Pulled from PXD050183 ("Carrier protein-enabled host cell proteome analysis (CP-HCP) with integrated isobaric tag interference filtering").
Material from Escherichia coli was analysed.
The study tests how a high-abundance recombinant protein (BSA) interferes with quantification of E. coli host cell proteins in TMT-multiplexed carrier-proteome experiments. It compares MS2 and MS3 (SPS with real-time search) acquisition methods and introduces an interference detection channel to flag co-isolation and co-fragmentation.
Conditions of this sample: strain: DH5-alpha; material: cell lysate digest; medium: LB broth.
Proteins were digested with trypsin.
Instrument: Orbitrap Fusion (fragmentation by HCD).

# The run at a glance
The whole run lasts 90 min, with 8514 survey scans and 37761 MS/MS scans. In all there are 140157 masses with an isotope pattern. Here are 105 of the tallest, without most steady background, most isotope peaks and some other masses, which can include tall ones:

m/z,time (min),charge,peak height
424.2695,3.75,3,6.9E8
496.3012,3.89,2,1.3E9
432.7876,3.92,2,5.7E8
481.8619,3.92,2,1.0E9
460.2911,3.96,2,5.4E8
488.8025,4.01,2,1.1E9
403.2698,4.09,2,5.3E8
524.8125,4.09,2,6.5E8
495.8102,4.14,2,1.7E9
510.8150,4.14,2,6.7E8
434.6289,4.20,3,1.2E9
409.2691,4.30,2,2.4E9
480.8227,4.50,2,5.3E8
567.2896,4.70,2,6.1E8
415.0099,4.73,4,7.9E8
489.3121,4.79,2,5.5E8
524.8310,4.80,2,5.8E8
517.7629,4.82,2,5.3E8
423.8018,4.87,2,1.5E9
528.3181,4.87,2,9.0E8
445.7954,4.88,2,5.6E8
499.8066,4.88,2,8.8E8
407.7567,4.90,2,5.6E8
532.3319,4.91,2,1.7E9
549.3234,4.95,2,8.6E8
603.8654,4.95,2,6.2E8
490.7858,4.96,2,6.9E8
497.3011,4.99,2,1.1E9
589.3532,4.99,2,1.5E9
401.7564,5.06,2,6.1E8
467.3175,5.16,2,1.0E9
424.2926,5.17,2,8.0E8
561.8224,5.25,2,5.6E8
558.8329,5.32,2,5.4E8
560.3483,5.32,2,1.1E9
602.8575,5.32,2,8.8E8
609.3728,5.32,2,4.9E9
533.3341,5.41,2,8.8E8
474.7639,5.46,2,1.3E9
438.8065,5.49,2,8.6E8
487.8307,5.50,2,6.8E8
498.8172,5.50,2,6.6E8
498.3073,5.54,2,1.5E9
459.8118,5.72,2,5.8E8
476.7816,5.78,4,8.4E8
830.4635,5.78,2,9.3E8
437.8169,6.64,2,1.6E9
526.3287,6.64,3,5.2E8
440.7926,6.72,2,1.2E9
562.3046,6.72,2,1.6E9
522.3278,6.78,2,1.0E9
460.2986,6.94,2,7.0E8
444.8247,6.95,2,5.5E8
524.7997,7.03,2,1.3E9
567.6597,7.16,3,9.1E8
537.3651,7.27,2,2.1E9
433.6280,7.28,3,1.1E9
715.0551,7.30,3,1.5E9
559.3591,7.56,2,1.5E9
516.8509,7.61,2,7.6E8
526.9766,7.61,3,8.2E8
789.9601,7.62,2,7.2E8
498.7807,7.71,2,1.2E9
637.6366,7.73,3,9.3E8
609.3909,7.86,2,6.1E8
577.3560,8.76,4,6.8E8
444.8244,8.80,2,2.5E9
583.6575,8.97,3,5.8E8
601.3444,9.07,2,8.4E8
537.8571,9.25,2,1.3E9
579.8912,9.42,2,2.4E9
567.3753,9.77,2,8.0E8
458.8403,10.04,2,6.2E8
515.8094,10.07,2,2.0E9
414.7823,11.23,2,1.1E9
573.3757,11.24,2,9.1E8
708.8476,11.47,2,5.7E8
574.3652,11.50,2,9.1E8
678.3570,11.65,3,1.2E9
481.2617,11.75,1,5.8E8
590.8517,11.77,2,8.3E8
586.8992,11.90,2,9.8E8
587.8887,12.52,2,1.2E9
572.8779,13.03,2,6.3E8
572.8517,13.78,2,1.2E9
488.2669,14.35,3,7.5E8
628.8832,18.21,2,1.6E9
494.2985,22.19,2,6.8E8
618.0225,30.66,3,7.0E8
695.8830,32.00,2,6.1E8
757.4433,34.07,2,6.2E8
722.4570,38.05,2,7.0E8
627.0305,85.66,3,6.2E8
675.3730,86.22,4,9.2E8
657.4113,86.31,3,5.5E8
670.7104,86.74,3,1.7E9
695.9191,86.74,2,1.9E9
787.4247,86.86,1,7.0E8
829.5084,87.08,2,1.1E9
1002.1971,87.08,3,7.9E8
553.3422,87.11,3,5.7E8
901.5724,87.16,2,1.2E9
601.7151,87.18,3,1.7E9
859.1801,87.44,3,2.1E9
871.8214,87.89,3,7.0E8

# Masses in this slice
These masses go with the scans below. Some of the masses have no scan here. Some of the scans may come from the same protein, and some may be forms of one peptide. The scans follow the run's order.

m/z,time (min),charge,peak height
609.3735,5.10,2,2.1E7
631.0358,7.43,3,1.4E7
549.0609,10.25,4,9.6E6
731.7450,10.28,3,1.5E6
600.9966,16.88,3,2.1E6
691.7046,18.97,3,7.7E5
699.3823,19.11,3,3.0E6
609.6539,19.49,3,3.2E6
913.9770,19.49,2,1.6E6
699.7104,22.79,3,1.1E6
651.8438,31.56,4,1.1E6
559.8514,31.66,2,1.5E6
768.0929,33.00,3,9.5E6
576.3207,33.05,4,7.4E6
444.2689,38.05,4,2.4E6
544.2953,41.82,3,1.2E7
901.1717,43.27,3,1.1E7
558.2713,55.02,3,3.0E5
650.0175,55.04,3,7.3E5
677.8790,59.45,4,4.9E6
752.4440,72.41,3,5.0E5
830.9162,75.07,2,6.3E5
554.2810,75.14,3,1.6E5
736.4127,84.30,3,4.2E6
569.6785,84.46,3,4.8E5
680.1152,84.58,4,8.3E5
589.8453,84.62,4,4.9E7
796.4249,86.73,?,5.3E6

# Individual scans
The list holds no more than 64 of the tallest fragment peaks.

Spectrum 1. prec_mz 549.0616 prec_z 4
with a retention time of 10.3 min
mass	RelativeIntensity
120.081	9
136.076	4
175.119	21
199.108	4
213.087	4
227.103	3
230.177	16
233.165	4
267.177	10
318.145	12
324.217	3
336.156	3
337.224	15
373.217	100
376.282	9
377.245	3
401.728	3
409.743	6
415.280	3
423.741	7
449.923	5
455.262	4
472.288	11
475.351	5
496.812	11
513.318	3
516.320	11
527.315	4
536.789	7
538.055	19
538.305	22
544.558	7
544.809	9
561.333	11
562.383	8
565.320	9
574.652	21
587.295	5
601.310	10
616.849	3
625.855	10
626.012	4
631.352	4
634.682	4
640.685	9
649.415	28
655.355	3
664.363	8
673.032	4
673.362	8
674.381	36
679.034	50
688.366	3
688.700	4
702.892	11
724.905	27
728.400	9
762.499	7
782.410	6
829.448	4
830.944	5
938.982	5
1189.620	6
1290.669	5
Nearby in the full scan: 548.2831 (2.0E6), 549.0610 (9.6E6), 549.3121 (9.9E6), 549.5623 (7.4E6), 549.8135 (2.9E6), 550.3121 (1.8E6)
Rank 1: [TMT6plex]-FRPDTPEEYK[TMT6plex]PTVR (confidence 99%)
Labelled peaks: 120.081 Imm-F, 136.076 Imm-Y, 175.119 y1, 199.108 internal TP, 213.087 internal PD, 227.103 internal PE, 267.177 b2 2+, 373.217 b4 2+, 377.245 b1, 415.280 y5 2+, 423.741 b5 2+, 449.923 y9 3+, 455.262 y4-NH3, 472.288 y4, 496.812 y6 2+, 516.320 b2-NH3, 536.789 b7 2+, 544.558 prec-H2O 4+, 544.809 prec-NH3 4+, 561.333 y7 2+, 574.652 b10 3+, 601.310 b8 2+, 616.849 y8-H2O 2+, 625.855 y8 2+, 640.685 b12 3+, 674.381 y9 2+, 724.905 y10 2+, 728.400 b4-NH3, 782.410 y11 2+, 829.448 b5-NH3, 830.944 y12 2+

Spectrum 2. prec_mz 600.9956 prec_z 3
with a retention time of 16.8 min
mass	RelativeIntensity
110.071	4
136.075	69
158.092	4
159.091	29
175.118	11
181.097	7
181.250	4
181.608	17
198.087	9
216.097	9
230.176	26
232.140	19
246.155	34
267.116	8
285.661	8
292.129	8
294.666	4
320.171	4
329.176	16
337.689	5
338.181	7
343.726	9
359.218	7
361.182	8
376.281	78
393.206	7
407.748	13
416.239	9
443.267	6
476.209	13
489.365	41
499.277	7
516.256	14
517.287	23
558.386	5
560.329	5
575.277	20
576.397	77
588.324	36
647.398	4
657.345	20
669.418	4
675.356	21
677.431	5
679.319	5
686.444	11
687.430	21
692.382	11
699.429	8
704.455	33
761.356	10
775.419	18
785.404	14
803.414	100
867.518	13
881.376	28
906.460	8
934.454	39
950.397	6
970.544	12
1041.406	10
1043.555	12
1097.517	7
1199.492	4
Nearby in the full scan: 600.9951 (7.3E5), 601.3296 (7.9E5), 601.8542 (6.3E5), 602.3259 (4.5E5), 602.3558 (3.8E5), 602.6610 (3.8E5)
Rank 1: [TMT6plex]-EGTASQMYQSLK[TMT6plex] (confidence 99%)
Labelled peaks: 136.075 Imm-Y, 343.726 y4-H2O 2+, 359.218 b1, 376.281 y1, 416.239 b2, 489.365 y2, 499.277 b3-H2O, 517.287 b3, 558.386 y3-H2O, 560.329 a4, 576.397 y3, 588.324 b4, 657.345 b5-H2O, 675.356 b5, 686.444 y4-H2O, 687.430 y4-NH3, 704.455 y4, 775.419 a6, 785.404 b6-H2O, 803.414 b6, 867.518 y5, 906.460 a7, 934.454 b7, 1097.517 b8

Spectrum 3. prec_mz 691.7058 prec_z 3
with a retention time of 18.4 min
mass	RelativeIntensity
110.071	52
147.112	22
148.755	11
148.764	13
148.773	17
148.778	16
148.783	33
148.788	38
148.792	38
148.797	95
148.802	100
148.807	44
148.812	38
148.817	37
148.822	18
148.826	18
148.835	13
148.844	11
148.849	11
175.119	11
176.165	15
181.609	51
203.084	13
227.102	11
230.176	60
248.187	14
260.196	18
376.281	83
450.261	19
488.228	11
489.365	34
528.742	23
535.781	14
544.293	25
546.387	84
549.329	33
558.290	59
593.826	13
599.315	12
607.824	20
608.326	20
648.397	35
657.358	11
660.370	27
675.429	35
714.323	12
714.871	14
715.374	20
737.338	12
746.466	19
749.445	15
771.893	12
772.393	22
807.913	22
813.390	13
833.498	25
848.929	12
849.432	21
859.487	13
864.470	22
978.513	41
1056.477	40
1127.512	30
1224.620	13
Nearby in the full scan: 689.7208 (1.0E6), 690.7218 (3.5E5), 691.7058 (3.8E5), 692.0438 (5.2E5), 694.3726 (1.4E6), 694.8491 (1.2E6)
Rank 1: MAERPEVQDALSAEGLK[TMT6plex] (confidence 99%)
Labelled peaks: 203.084 b2, 376.281 y1, 488.228 b4, 489.365 y2, 528.742 b9 2+, 546.387 y3, 675.429 y4, 714.323 b6, 746.466 y5, 813.390 b7, 833.498 y6, 1056.477 b9, 1127.512 b10

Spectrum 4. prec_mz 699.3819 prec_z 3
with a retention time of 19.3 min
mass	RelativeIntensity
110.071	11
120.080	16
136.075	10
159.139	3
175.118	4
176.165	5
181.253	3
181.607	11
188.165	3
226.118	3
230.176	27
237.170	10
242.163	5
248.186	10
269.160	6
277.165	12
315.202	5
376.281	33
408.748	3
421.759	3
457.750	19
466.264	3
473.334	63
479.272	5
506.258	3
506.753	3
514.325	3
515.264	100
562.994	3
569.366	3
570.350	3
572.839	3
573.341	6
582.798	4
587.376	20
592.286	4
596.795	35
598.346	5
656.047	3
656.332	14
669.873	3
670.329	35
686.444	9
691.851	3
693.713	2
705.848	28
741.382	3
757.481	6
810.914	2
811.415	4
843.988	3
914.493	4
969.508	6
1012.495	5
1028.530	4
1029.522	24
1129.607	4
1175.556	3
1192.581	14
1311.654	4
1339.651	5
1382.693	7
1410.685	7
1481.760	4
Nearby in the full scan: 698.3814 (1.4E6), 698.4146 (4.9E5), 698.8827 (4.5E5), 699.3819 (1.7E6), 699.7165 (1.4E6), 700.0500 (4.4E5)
Rank 1: [TMT6plex]-RLENGDDYFAVNPK[TMT6plex] (confidence 99%)
Labelled peaks: 120.080 Imm-F, 136.075 Imm-Y, 237.170 y2 2+, 376.281 y1, 457.750 b6 2+, 473.334 y2, 506.258 b7-H2O 2+, 506.753 b7-NH3 2+, 515.264 b7 2+, 569.366 y3-H2O, 570.350 y3-NH3, 587.376 y3, 596.795 b8 2+, 670.329 b9 2+, 686.444 y4, 693.713 prec-NH3 3+, 705.848 b10 2+, 757.481 y5, 914.493 b6, 1012.495 b7-NH3, 1029.522 b7, 1175.556 b8-NH3, 1192.581 b8, 1311.654 a9, 1339.651 b9, 1382.693 a10, 1410.685 b10

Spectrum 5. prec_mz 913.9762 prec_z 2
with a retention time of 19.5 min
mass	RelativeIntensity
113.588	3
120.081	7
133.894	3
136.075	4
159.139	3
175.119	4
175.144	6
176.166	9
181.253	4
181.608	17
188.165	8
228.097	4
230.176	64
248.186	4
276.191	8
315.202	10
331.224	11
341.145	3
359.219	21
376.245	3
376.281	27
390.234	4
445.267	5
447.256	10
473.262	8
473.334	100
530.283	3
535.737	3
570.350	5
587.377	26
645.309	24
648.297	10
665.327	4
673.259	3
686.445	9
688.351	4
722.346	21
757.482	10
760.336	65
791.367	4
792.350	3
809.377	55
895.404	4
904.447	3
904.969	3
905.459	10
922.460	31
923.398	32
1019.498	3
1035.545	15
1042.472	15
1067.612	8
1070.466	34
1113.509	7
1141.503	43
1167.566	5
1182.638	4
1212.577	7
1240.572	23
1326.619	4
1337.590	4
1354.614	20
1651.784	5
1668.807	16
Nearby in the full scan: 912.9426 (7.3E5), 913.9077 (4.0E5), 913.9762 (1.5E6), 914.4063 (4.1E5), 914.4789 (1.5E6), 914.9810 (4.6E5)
Against scan 4, the neutral mass is about 269.19 Da lighter. The peaks in common include scan 4's y1, y2, y3, y4 and y5. Moved by the same mass: that scan's b6 to 645.309 (b4 here), b7 to 760.336 (b5 here), b8 to 923.398 (b6 here), b9 to 1070.466 (b7 here), b10 to 1141.503 (b8 here).
Rank 1: [TMT6plex]-ENGDDYFAVNPK[TMT6plex] (confidence 99%)
Labelled peaks: 120.081 Imm-F, 136.075 Imm-Y, 331.224 a1, 359.219 b1, 376.281 y1, 445.267 a2, 473.262 b2, 473.334 y2, 530.283 b3, 570.350 y3-NH3, 587.377 y3, 645.309 b4, 686.445 y4, 757.482 y5, 760.336 b5, 895.404 a6, 904.969 prec-H2O 2+, 905.459 prec-NH3 2+, 923.398 b6, 1042.472 a7, 1067.612 y7, 1070.466 b7, 1113.509 a8, 1141.503 b8, 1182.638 y8, 1212.577 a9, 1240.572 b9, 1326.619 a10, 1337.590 b10-NH3, 1354.614 b10

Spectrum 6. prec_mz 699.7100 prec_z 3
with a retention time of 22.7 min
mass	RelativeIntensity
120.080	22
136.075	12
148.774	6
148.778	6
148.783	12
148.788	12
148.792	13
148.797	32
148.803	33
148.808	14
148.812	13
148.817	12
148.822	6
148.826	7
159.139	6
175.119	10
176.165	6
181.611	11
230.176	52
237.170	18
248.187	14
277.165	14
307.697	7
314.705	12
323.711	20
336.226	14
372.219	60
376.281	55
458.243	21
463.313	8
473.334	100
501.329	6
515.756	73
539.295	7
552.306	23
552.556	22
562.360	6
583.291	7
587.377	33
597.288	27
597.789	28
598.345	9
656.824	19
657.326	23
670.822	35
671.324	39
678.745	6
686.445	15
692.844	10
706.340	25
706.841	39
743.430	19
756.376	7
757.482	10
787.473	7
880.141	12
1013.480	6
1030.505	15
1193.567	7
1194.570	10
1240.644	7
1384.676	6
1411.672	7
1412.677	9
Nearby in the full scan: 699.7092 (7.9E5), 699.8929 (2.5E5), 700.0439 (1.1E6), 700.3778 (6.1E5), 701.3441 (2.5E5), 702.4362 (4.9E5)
Compared with scan 4, this peptide measures about 0.98 Da heavier. Shared peaks include that scan's y1, y2, y2 2+, y3, y4 and y5. Moved by the same mass, divided by the ion's charge: that scan's b6 2+ to 458.243, b7 to 1030.505, b7 2+ to 515.756, b8 to 1193.567, b8 2+ to 597.288.
Rank 1: [TMT6plex]-RLEN[Deamidated]GDDYFAVNPK[TMT6plex] (confidence 99%)
Labelled peaks: 120.080 Imm-F, 136.075 Imm-Y, 237.170 y2 2+, 314.705 b3 2+, 372.219 b4 2+, 376.281 y1, 458.243 b6 2+, 473.334 y2, 515.756 b7 2+, 587.377 y3, 597.288 b8 2+, 597.789 b8 2+ 13C, 670.822 b9 2+, 671.324 b9 2+ 13C, 686.445 y4, 706.340 b10 2+, 706.841 b10 2+ 13C, 743.430 b4, 757.482 y5, 1013.480 b7-NH3, 1030.505 b7, 1193.567 b8, 1194.570 b8 13C, 1411.672 b10, 1412.677 b10 13C

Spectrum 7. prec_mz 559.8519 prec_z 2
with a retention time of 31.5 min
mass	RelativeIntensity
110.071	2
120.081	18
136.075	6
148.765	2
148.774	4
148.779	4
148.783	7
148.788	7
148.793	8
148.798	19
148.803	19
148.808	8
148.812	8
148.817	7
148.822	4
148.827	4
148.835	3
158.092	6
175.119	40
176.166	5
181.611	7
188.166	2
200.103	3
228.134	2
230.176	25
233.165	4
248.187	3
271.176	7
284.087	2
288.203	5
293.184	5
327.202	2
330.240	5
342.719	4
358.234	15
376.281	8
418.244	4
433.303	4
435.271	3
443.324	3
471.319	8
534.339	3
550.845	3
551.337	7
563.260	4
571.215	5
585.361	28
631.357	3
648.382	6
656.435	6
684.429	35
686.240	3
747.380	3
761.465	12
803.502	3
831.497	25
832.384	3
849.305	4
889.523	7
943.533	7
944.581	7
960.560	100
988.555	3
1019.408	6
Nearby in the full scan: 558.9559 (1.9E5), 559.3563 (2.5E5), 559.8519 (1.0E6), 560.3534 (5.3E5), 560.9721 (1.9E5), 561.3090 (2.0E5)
Rank 1: [TMT6plex]-QINVFLR (confidence 99%)
Labelled peaks: 120.081 Imm-F, 158.092 y1-NH3, 175.119 y1, 228.134 internal IN, 271.176 y2-NH3, 288.203 y2, 327.202 internal INV, 330.240 a1, 358.234 b1, 418.244 y3-NH3, 435.271 y3, 443.324 a2, 471.319 b2, 534.339 y4, 550.845 prec-H2O 2+, 551.337 prec-NH3 2+, 585.361 b3, 631.357 y5-NH3, 648.382 y5, 656.435 a4, 684.429 b4, 761.465 y6, 803.502 a5, 831.497 b5, 944.581 b6

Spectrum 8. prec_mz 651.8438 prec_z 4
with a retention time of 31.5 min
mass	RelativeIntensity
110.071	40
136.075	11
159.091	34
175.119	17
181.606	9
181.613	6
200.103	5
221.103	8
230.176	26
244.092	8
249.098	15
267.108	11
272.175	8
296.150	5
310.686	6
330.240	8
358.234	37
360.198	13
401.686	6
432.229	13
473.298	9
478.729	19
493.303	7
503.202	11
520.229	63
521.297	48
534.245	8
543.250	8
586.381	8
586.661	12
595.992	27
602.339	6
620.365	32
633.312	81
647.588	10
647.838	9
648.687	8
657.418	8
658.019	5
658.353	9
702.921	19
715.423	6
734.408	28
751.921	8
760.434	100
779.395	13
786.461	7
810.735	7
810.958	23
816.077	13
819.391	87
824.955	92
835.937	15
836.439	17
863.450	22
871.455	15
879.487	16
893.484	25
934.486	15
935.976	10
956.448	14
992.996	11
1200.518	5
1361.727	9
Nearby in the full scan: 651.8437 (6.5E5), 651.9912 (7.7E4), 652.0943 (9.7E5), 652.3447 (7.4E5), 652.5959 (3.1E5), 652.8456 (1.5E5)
Rank 1: [TMT6plex]-QYVNEALK[TMT6plex]DEHWIC[Carbamidomethyl]GQR (confidence 99%)
Labelled peaks: 110.071 Imm-H, 136.075 Imm-Y, 159.091 Imm-W, 175.119 y1, 244.092 internal NE, 249.098 internal EH-H2O, 267.108 internal EH, 330.240 a1, 358.234 b1, 360.198 y3, 401.686 y6-NH3 2+, 478.729 y7 2+, 493.303 a2, 503.202 y4-NH3, 520.229 y4, 521.297 b2, 534.245 y8-H2O 2+, 543.250 y8 2+, 586.381 internal LK[TMT6plex]D, 595.992 b11 3+, 602.339 b3-H2O, 620.365 b3, 633.312 y5, 647.588 prec-NH3 4+, 647.838 prec-NH3 4+ 13C, 657.418 internal ALK[TMT6plex]D, 658.019 b12 3+, 658.353 b12 3+ 13C, 702.921 b8 2+, 715.423 internal LK[TMT6plex]DE, 734.408 b4, 751.921 b9-NH3 2+, 760.434 b9 2+, 779.395 y10 2+, 810.735 b16 3+, 819.391 y6, 824.955 b10 2+, 835.937 y11 2+, 836.439 y11 2+ 13C, 863.450 b5, 871.455 y12 2+, 893.484 b11 2+, 934.486 b6, 935.976 y13 2+, 956.448 y7, 992.996 y14 2+, 1200.518 y9

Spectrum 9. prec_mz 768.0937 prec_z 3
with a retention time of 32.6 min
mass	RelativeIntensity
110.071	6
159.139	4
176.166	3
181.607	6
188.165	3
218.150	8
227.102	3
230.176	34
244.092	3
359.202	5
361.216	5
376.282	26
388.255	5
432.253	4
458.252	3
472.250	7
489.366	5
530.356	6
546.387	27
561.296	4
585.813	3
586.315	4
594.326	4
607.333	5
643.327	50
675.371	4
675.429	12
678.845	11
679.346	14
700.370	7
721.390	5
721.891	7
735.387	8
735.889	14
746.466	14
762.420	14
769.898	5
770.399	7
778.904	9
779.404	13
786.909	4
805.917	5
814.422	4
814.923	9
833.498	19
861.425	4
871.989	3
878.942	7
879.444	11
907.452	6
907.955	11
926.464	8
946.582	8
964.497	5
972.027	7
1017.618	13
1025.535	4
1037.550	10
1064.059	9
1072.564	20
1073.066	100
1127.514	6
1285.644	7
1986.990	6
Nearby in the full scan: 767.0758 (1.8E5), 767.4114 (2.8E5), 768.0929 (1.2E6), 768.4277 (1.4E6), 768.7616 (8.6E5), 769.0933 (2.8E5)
Relative to scan 3, this peptide measures about 229.16 Da heavier. The peaks in common include that scan's y1, y2, y3, y4, y5 and y6. Shifted by that mass, divided by the ion's charge: that scan's b2 to 432.253, b9 to 1285.644, b9 2+ to 643.327.
Rank 1: [TMT6plex]-MAERPEVQDALSAEGLK[TMT6plex] (confidence 99%)
Labelled peaks: 227.102 internal PE, 244.092 internal QD, 359.202 b4 2+, 361.216 b1, 376.282 y1, 432.253 b2, 472.250 b6 2+, 489.366 y2, 546.387 y3, 561.296 b3, 585.813 b8 2+, 586.315 b8 2+ 13C, 643.327 b9 2+, 675.429 y4, 678.845 b10 2+, 679.346 b10 2+ 13C, 700.370 b4-NH3, 735.387 b11 2+, 735.889 b11 2+ 13C, 746.466 y5, 762.420 prec-NH3 3+, 769.898 b12-H2O 2+, 770.399 b12-NH3 2+, 778.904 b12 2+, 779.404 b12 2+ 13C, 805.917 b13-NH3 2+, 814.422 b13 2+, 833.498 y6, 878.942 b14 2+, 879.444 b14 2+ 13C, 907.452 b15 2+, 907.955 b15 2+ 13C, 926.464 b6-NH3, 946.582 y7, 1017.618 y8, 1025.535 b7-NH3, 1285.644 b9

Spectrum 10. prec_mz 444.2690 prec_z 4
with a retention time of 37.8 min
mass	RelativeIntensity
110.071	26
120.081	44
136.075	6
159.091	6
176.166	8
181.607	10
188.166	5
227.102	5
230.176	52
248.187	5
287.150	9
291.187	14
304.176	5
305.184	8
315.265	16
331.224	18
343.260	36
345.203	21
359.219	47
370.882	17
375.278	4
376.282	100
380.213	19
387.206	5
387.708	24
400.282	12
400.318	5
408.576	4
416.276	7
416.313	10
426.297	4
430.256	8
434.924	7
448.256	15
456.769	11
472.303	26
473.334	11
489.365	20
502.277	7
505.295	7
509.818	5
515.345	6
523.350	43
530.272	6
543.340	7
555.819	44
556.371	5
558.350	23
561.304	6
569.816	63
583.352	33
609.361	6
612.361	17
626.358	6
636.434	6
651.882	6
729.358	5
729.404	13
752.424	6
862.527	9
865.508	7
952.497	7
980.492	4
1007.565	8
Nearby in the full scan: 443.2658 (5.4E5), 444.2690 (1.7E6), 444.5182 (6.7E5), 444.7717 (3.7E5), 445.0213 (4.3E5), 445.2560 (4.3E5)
Rank 1: [TMT6plex]-EIHFRPELFK[TMT6plex] (confidence 99%)
Labelled peaks: 110.071 Imm-H, 120.081 Imm-F, 227.102 internal PE, 304.176 internal FR, 305.184 b3 2+, 331.224 a1, 359.219 b1, 376.282 y1, 380.213 b7 3+, 434.924 y8 3+, 448.256 b5-NH3 2+, 456.769 b5 2+, 472.303 b2, 505.295 b6 2+, 509.818 y6 2+, 523.350 y2, 530.272 internal FRPE, 561.304 b7-NH3 2+, 569.816 b7 2+, 583.352 y7 2+, 609.361 b3, 626.358 b8 2+, 636.434 y3, 651.882 y8 2+, 862.527 y5

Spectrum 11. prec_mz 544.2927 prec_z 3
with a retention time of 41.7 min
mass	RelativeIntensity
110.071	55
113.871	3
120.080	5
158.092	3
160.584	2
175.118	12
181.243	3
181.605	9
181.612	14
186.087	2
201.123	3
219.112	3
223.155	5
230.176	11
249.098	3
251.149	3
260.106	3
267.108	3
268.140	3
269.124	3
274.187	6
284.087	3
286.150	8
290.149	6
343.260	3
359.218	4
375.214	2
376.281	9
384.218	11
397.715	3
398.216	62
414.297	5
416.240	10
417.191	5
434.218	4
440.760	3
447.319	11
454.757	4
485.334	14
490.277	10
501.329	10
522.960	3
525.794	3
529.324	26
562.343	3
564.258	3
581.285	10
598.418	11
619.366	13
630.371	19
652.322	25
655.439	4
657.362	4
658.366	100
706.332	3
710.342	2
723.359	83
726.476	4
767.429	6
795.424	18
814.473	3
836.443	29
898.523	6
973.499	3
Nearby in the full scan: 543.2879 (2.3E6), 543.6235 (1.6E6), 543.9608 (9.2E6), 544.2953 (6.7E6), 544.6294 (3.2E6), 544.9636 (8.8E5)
Rank 1: [TMT6plex]-EGLEHIAAFMQR (confidence 99%)
Labelled peaks: 110.071 Imm-H, 120.080 Imm-F, 158.092 y1-NH3, 175.118 y1, 219.112 internal AF, 223.155 internal HI-CO, 249.098 internal EH-H2O, 251.149 internal HI, 260.106 internal MQ, 267.108 internal EH, 286.150 y2-NH3, 290.149 internal AAF, 359.218 b1, 398.216 b5 2+, 416.240 b2, 417.191 y3-NH3, 434.218 y3, 454.757 b6 2+, 490.277 b7 2+, 501.329 a3, 525.794 b8 2+, 529.324 b3, 564.258 y4-NH3, 581.285 y4, 630.371 a4, 652.322 y5, 658.366 b4, 706.332 y6-NH3, 723.359 y6, 767.429 a5, 795.424 b5, 836.443 y7, 973.499 y8

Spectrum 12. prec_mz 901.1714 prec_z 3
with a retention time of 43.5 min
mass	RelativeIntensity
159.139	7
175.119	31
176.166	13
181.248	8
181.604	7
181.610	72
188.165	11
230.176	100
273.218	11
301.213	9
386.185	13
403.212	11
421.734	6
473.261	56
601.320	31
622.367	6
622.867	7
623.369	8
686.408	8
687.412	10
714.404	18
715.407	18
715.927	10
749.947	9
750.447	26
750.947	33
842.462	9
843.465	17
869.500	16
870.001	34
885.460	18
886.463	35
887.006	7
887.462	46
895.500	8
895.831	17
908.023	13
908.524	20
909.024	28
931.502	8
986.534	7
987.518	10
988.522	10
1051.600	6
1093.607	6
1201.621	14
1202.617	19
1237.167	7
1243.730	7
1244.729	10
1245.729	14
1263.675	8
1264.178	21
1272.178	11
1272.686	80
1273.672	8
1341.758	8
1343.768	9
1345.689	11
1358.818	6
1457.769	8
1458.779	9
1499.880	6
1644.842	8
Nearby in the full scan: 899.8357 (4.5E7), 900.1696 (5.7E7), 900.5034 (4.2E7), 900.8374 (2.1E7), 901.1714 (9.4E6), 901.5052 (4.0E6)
Rank 1: unassigned

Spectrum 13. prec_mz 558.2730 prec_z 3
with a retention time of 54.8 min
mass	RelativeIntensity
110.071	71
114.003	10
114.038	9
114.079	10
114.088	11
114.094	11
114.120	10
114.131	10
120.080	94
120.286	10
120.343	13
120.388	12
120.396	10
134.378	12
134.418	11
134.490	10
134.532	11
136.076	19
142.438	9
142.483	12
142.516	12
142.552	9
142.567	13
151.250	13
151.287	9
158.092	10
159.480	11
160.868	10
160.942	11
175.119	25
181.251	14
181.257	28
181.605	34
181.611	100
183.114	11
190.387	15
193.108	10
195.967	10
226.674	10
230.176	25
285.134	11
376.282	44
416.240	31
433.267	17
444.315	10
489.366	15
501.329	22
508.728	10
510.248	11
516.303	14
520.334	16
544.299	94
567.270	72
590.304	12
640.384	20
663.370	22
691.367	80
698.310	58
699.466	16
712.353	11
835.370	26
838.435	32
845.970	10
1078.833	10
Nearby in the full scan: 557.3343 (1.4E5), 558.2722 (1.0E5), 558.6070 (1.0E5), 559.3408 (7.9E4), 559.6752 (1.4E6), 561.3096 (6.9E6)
Rank 1: [TMT6plex]-DAQFFHMGMGFR (confidence 99%)
Labelled peaks: 110.071 Imm-H, 120.080 Imm-F, 158.092 y1-NH3, 175.119 y1, 285.134 internal FH, 510.248 y4, 516.303 a3, 567.270 y5, 663.370 a4, 691.367 b4, 698.310 y6, 835.370 y7, 838.435 b5

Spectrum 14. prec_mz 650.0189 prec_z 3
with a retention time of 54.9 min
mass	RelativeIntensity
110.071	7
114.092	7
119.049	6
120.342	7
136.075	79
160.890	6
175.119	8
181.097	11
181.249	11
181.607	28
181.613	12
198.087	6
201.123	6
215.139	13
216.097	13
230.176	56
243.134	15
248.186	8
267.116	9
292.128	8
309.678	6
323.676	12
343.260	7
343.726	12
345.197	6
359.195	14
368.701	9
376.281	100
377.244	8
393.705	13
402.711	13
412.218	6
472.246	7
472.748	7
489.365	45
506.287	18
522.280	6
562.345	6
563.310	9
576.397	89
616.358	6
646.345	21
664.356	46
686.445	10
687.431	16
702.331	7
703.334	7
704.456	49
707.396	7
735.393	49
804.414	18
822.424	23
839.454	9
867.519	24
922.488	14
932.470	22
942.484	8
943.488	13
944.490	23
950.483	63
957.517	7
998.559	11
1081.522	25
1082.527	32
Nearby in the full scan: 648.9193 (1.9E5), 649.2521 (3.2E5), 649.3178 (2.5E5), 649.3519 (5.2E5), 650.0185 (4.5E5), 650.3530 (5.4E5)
Against scan 2, the neutral mass is about 147.07 Da heavier. Recurring here: scan 2's y1, y2, y3, y4 and y5. Moved by the same mass: that scan's b1 to 506.287 (b2 here), b2 to 563.310 (b3 here), b3 to 664.356 (b4 here), b4 to 735.393 (b5 here), b5 to 822.424 (b6 here).
Rank 1: [TMT6plex]-FEGTASQMYQSLK[TMT6plex] (confidence 99%)
Labelled peaks: 136.075 Imm-Y, 201.123 internal SL, 343.726 y4-H2O 2+, 376.281 y1, 377.244 b1, 489.365 y2, 506.287 b2, 563.310 b3, 576.397 y3, 646.345 b4-H2O, 664.356 b4, 686.445 y4-H2O, 687.431 y4-NH3, 704.456 y4, 707.396 a5, 735.393 b5, 804.414 b6-H2O, 822.424 b6, 867.519 y5, 922.488 a7, 932.470 b7-H2O, 950.483 b7, 998.559 y6, 1081.522 b8, 1082.527 b8 13C

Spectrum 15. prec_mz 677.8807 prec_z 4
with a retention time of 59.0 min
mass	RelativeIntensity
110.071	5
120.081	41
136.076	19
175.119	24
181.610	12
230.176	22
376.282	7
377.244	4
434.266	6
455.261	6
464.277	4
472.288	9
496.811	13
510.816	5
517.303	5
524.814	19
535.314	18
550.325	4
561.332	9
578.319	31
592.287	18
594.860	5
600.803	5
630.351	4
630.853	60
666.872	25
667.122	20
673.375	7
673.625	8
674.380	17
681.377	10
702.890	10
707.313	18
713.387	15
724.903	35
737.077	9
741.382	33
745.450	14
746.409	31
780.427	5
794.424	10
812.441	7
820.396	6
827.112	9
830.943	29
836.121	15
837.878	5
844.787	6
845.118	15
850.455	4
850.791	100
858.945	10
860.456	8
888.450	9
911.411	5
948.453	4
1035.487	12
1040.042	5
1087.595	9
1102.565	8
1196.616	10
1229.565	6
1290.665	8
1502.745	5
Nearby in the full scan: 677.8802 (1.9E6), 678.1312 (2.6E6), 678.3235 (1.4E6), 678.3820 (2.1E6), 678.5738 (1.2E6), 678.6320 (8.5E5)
Relative to scan 1, the neutral mass is about 515.28 Da heavier. Recurring here: that scan's y1, y4, y6 2+, y7 2+, y9 2+, y10 2+ and y12 2+. Moved by the same mass, divided by the ion's charge: scan 1's b2 2+ to 524.814 (b7 2+ here), b4 2+ to 630.853 (b9 2+ here), b5 2+ to 681.377 (b10 2+ here), b7 2+ to 794.424 (b12 2+ here), b8 2+ to 858.945 (b13 2+ here).
Rank 1: [TMT6plex]-GFTPLFRPDTPEEYK[TMT6plex]PTVR (confidence 99%)
Labelled peaks: 120.081 Imm-F, 136.076 Imm-Y, 175.119 y1, 434.266 b2, 455.261 y4-NH3, 472.288 y4, 496.811 y6 2+, 517.303 b3-H2O, 524.814 b7 2+, 535.314 b3, 561.332 y7 2+, 630.853 b9 2+, 673.375 prec-H2O 4+, 673.625 prec-NH3 4+, 674.380 y9 2+, 681.377 b10 2+, 724.903 y10 2+, 745.450 b5, 746.409 b15 3+, 794.424 b12 2+, 812.441 b17 3+, 830.943 y12 2+, 858.945 b13 2+, 1087.595 y16 2+

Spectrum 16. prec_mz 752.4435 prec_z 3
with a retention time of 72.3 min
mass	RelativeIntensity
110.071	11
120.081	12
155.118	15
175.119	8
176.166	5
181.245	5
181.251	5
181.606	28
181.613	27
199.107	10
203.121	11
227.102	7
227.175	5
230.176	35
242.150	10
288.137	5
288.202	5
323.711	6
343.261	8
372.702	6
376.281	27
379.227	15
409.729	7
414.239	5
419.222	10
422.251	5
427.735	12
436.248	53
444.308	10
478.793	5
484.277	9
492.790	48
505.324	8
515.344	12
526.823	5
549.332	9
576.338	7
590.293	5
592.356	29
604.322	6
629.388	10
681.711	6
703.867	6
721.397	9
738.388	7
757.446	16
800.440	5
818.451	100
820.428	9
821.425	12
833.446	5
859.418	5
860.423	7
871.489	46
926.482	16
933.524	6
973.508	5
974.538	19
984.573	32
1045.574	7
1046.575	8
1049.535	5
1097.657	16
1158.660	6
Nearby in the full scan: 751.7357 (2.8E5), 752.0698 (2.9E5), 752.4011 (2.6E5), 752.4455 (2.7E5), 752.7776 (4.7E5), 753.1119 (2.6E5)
Rank 1: [TMT6plex]-ITANQNLIIAGVPESEK[TMT6plex] (confidence 99%)
Labelled peaks: 199.107 internal PE-CO, 227.102 internal PE, 227.175 internal LI, 242.150 internal IAG, 343.261 b1, 376.281 y1, 409.729 y5 2+, 444.308 b2, 505.324 y2, 515.344 b3, 592.356 y3, 629.388 b4, 721.397 y4, 757.446 b5, 800.440 y5-H2O, 818.451 y5, 871.489 b6, 974.538 y7, 984.573 b7, 1045.574 y8, 1046.575 y8 13C, 1097.657 b8, 1158.660 y9

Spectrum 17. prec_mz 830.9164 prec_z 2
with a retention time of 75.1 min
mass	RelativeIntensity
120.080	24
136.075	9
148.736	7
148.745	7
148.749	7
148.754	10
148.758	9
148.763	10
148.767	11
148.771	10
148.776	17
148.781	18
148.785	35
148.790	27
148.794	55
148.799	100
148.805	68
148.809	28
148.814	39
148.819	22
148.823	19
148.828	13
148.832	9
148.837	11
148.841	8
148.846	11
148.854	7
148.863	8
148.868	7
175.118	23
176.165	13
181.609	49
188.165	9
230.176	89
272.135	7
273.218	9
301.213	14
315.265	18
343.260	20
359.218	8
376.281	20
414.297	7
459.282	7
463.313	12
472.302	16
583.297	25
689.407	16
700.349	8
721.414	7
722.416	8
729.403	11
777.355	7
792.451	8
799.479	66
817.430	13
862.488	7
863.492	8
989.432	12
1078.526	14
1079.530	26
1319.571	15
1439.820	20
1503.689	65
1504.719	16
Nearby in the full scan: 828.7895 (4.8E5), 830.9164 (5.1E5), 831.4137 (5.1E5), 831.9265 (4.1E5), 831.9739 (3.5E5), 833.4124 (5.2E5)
Rank 1: [TMT6plex]-IEQESFDFFNR (confidence 90%)
Labelled peaks: 120.080 Imm-F, 175.118 y1, 272.135 y2-NH3, 315.265 a1, 343.260 b1, 472.302 b2, 583.297 y4, 729.403 b4, 1078.526 b7

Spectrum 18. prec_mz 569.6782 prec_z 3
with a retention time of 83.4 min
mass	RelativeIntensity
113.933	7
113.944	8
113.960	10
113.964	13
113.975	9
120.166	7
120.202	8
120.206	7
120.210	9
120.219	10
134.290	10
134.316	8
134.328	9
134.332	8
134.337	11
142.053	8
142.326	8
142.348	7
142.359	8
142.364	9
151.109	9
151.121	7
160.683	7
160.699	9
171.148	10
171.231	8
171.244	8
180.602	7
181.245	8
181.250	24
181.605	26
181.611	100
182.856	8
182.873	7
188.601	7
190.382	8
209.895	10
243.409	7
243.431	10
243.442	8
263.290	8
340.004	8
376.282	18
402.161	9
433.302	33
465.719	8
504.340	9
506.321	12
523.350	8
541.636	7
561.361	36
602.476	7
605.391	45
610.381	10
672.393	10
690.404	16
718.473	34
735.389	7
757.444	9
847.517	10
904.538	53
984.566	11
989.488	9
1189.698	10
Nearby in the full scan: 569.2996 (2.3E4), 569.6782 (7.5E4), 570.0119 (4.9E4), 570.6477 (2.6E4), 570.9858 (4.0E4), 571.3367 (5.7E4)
Rank 1: [TMT6plex]-YIVIEGLEGAGK[TMT6plex] (confidence 99%)
Labelled peaks: 376.282 y1, 433.302 y2, 504.340 y3, 506.321 b2, 561.361 y4, 605.391 b3, 672.393 y5-H2O, 690.404 y5, 718.473 b4, 847.517 b5, 904.538 b6

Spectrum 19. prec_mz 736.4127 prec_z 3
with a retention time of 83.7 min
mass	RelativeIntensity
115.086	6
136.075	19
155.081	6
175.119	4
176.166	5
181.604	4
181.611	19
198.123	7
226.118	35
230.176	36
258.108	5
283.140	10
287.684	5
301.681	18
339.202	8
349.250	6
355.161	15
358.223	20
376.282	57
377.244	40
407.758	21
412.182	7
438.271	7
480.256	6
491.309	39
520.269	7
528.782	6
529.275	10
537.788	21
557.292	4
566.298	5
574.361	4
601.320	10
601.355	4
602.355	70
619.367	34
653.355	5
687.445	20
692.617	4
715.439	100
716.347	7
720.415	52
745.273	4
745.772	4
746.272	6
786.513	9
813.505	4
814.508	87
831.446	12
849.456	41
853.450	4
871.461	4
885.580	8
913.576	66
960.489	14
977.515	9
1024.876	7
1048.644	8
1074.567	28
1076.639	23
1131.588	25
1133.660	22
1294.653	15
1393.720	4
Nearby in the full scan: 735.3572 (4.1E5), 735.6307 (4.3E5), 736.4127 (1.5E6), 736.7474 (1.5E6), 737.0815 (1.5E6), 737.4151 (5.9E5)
Rank 1: [TMT6plex]-FPQIVVYGPQETQDK[TMT6plex] (confidence 99%)
Labelled peaks: 136.075 Imm-Y, 155.081 internal GP, 198.123 internal PQ-CO, 226.118 internal PQ, 258.108 internal QE, 283.140 internal GPQ, 339.202 internal PQI, 349.250 a1, 355.161 internal PQE, 376.282 y1, 377.244 b1, 412.182 internal GPQE, 438.271 internal PQIV, 480.256 y6-H2O 2+, 491.309 y2, 528.782 y7-H2O 2+, 529.275 y7-NH3 2+, 537.788 y7 2+, 557.292 y8-H2O 2+, 566.298 y8 2+, 574.361 a3, 601.355 y3-H2O, 602.355 b3, 619.367 y3, 687.445 a4, 715.439 b4, 720.415 y4, 786.513 a5, 814.508 b5, 831.446 y5-H2O, 849.456 y5, 885.580 a6, 913.576 b6, 960.489 y6-NH3, 977.515 y6, 1048.644 a7, 1074.567 y7, 1076.639 b7, 1131.588 y8, 1133.660 b8, 1294.653 y9, 1393.720 y10

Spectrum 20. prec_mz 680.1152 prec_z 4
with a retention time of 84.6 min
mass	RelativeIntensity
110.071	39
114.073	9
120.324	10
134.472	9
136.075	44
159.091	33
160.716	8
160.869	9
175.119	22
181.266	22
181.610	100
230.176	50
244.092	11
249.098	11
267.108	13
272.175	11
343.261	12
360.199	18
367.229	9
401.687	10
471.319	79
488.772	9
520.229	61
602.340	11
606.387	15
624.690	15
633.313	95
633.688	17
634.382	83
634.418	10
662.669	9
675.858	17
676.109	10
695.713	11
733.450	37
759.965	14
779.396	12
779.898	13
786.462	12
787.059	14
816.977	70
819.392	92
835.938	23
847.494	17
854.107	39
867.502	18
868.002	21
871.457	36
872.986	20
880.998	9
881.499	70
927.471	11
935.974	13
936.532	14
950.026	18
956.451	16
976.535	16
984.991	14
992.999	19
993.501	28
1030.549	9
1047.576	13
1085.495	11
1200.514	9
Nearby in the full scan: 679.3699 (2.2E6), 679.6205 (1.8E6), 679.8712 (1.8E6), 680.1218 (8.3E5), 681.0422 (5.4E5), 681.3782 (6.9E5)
Compared with scan 8, the neutral mass is about 113.09 Da heavier. Recurring here: scan 8's y6, y7, y9, y10 2+, y11 2+, y12 2+, y13 2+ and y14 2+. Shifted by that mass: scan 8's b1 to 471.319 (b2 here), b2 to 634.382 (b3 here), b3 to 733.450 (b4 here), b4 to 847.494 (b5 here), b5 to 976.535 (b6 here).
Rank 1: [TMT6plex]-LQYVNEALK[TMT6plex]DEHWIC[Carbamidomethyl]GQR (confidence 99%)
Labelled peaks: 110.071 Imm-H, 136.075 Imm-Y, 159.091 Imm-W, 175.119 y1, 244.092 internal NE, 249.098 internal EH-H2O, 267.108 internal EH, 343.261 b1, 360.199 y3, 401.687 y6-NH3 2+, 471.319 b2, 520.229 y4, 602.340 internal K[TMT6plex]DE, 606.387 a3, 633.313 y5, 633.688 b12 3+, 634.382 b3, 675.858 prec-NH3 4+, 676.109 prec-NH3 4+ 13C, 695.713 b13 3+, 733.450 b4, 779.396 y10 2+, 779.898 y10 2+ 13C, 816.977 b10 2+, 819.392 y6, 835.938 y11 2+, 847.494 b5, 871.457 y12 2+, 872.986 b11-NH3 2+, 881.499 b11 2+, 927.471 y13-NH3 2+, 935.974 y13 2+, 950.026 b12 2+, 956.451 y7, 976.535 b6, 992.999 y14 2+, 993.501 y14 2+ 13C, 1030.549 b7-NH3, 1047.576 b7, 1085.495 y8, 1200.514 y9

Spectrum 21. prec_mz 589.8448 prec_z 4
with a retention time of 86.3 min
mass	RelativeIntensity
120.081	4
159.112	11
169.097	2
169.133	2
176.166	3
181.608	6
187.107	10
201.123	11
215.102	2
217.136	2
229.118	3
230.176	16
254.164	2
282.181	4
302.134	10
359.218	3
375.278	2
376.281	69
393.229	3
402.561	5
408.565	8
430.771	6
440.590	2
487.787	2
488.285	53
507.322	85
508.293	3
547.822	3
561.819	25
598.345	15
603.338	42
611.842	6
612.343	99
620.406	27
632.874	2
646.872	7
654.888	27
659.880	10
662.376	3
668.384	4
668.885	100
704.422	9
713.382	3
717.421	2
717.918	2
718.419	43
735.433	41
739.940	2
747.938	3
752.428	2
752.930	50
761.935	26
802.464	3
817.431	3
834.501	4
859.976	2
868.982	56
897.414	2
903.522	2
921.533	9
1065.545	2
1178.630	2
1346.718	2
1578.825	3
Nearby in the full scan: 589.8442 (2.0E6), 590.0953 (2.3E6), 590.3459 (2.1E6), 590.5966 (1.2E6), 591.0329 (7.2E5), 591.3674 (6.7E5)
Rank 1: [TMT6plex]-ESGK[TMT6plex]DFTLVSVDLMK[TMT6plex] (confidence 99%)
Labelled peaks: 120.081 Imm-F, 159.112 internal VS-CO, 169.097 internal VS-H2O, 187.107 internal VS, 229.118 internal DL, 254.164 y2 2+, 359.218 b1, 376.281 y1, 430.771 b4 2+, 488.285 b5 2+, 507.322 y2, 561.819 b6 2+, 603.338 b7-H2O 2+, 612.343 b7 2+, 620.406 y3, 659.880 b8-H2O 2+, 668.885 b8 2+, 717.421 y4-H2O, 718.419 b9 2+, 735.433 y4, 752.930 b10-H2O 2+, 761.935 b10 2+, 802.464 b11-H2O 2+, 834.501 y5, 859.976 b12-H2O 2+, 868.982 b12 2+, 903.522 y6-H2O, 921.533 y6

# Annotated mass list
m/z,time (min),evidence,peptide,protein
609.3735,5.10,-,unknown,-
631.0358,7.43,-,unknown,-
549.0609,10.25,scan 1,[TMT6plex]-FRPDTPEEYK[TMT6plex]PTVR,gstA
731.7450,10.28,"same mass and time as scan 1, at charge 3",[TMT6plex]-FRPDTPEEYK[TMT6plex]PTVR,gstA
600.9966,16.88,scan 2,[TMT6plex]-EGTASQMYQSLK[TMT6plex],gloB
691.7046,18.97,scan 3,MAERPEVQDALSAEGLK[TMT6plex],gstA
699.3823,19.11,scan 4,[TMT6plex]-RLENGDDYFAVNPK[TMT6plex],gstA
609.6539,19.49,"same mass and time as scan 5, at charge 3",[TMT6plex]-ENGDDYFAVNPK[TMT6plex],gstA
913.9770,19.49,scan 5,[TMT6plex]-ENGDDYFAVNPK[TMT6plex],gstA
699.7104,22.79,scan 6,[TMT6plex]-RLEN[Deamidated]GDDYFAVNPK[TMT6plex],gstA
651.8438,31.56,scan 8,[TMT6plex]-QYVNEALK[TMT6plex]DEHWIC[Carbamidomethyl]GQR,gstA
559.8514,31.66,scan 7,[TMT6plex]-QINVFLR,gloB
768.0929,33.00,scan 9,[TMT6plex]-MAERPEVQDALSAEGLK[TMT6plex],gstA
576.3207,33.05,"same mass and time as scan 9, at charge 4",[TMT6plex]-MAERPEVQDALSAEGLK[TMT6plex],gstA
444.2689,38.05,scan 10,[TMT6plex]-EIHFRPELFK[TMT6plex],mdoD
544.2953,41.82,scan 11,[TMT6plex]-EGLEHIAAFMQR,gstA
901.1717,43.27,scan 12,unknown,-
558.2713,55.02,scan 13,[TMT6plex]-DAQFFHMGMGFR,mdoD
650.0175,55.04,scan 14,[TMT6plex]-FEGTASQMYQSLK[TMT6plex],gloB
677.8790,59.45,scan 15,[TMT6plex]-GFTPLFRPDTPEEYK[TMT6plex]PTVR,gstA
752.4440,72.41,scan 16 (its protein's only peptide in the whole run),[TMT6plex]-ITANQNLIIAGVPESEK[TMT6plex],cysI (rests on one peptide)
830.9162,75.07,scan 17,[TMT6plex]-IEQESFDFFNR,tmk
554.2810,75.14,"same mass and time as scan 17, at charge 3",[TMT6plex]-IEQESFDFFNR,tmk
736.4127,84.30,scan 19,[TMT6plex]-FPQIVVYGPQETQDK[TMT6plex],gloB
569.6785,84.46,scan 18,[TMT6plex]-YIVIEGLEGAGK[TMT6plex],tmk
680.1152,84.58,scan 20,[TMT6plex]-LQYVNEALK[TMT6plex]DEHWIC[Carbamidomethyl]GQR,gstA
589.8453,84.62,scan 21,[TMT6plex]-ESGK[TMT6plex]DFTLVSVDLMK[TMT6plex],gstA
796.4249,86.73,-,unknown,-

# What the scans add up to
- Scans 1, 3, 4, 5, 6, 8, 9, 11, 15, 20 and 21: 9 peptides of Glutathione S-transferase GstA (gstA, P0A9D3). These scans cover residues 20-34, 36-49, 108-126, 133-150 and 173-201 of its 201 residues.
- Scans 2, 7, 14 and 19: 4 peptides of Hydroxyacylglutathione hydrolase (gloB, P0AC85). These scans cover residues 69-83, 138-150 and 212-218 of its 251 residues.
- Scans 10 and 13: 2 peptides of Glucans biosynthesis protein D (mdoD, P40120). These scans cover residues 102-113 and 130-139 of its 551 residues.
- Scans 17 and 18: 2 peptides of Thymidylate kinase (tmk, Q8X8H6). These scans cover residues 5-16 and 159-169 of its 213 residues.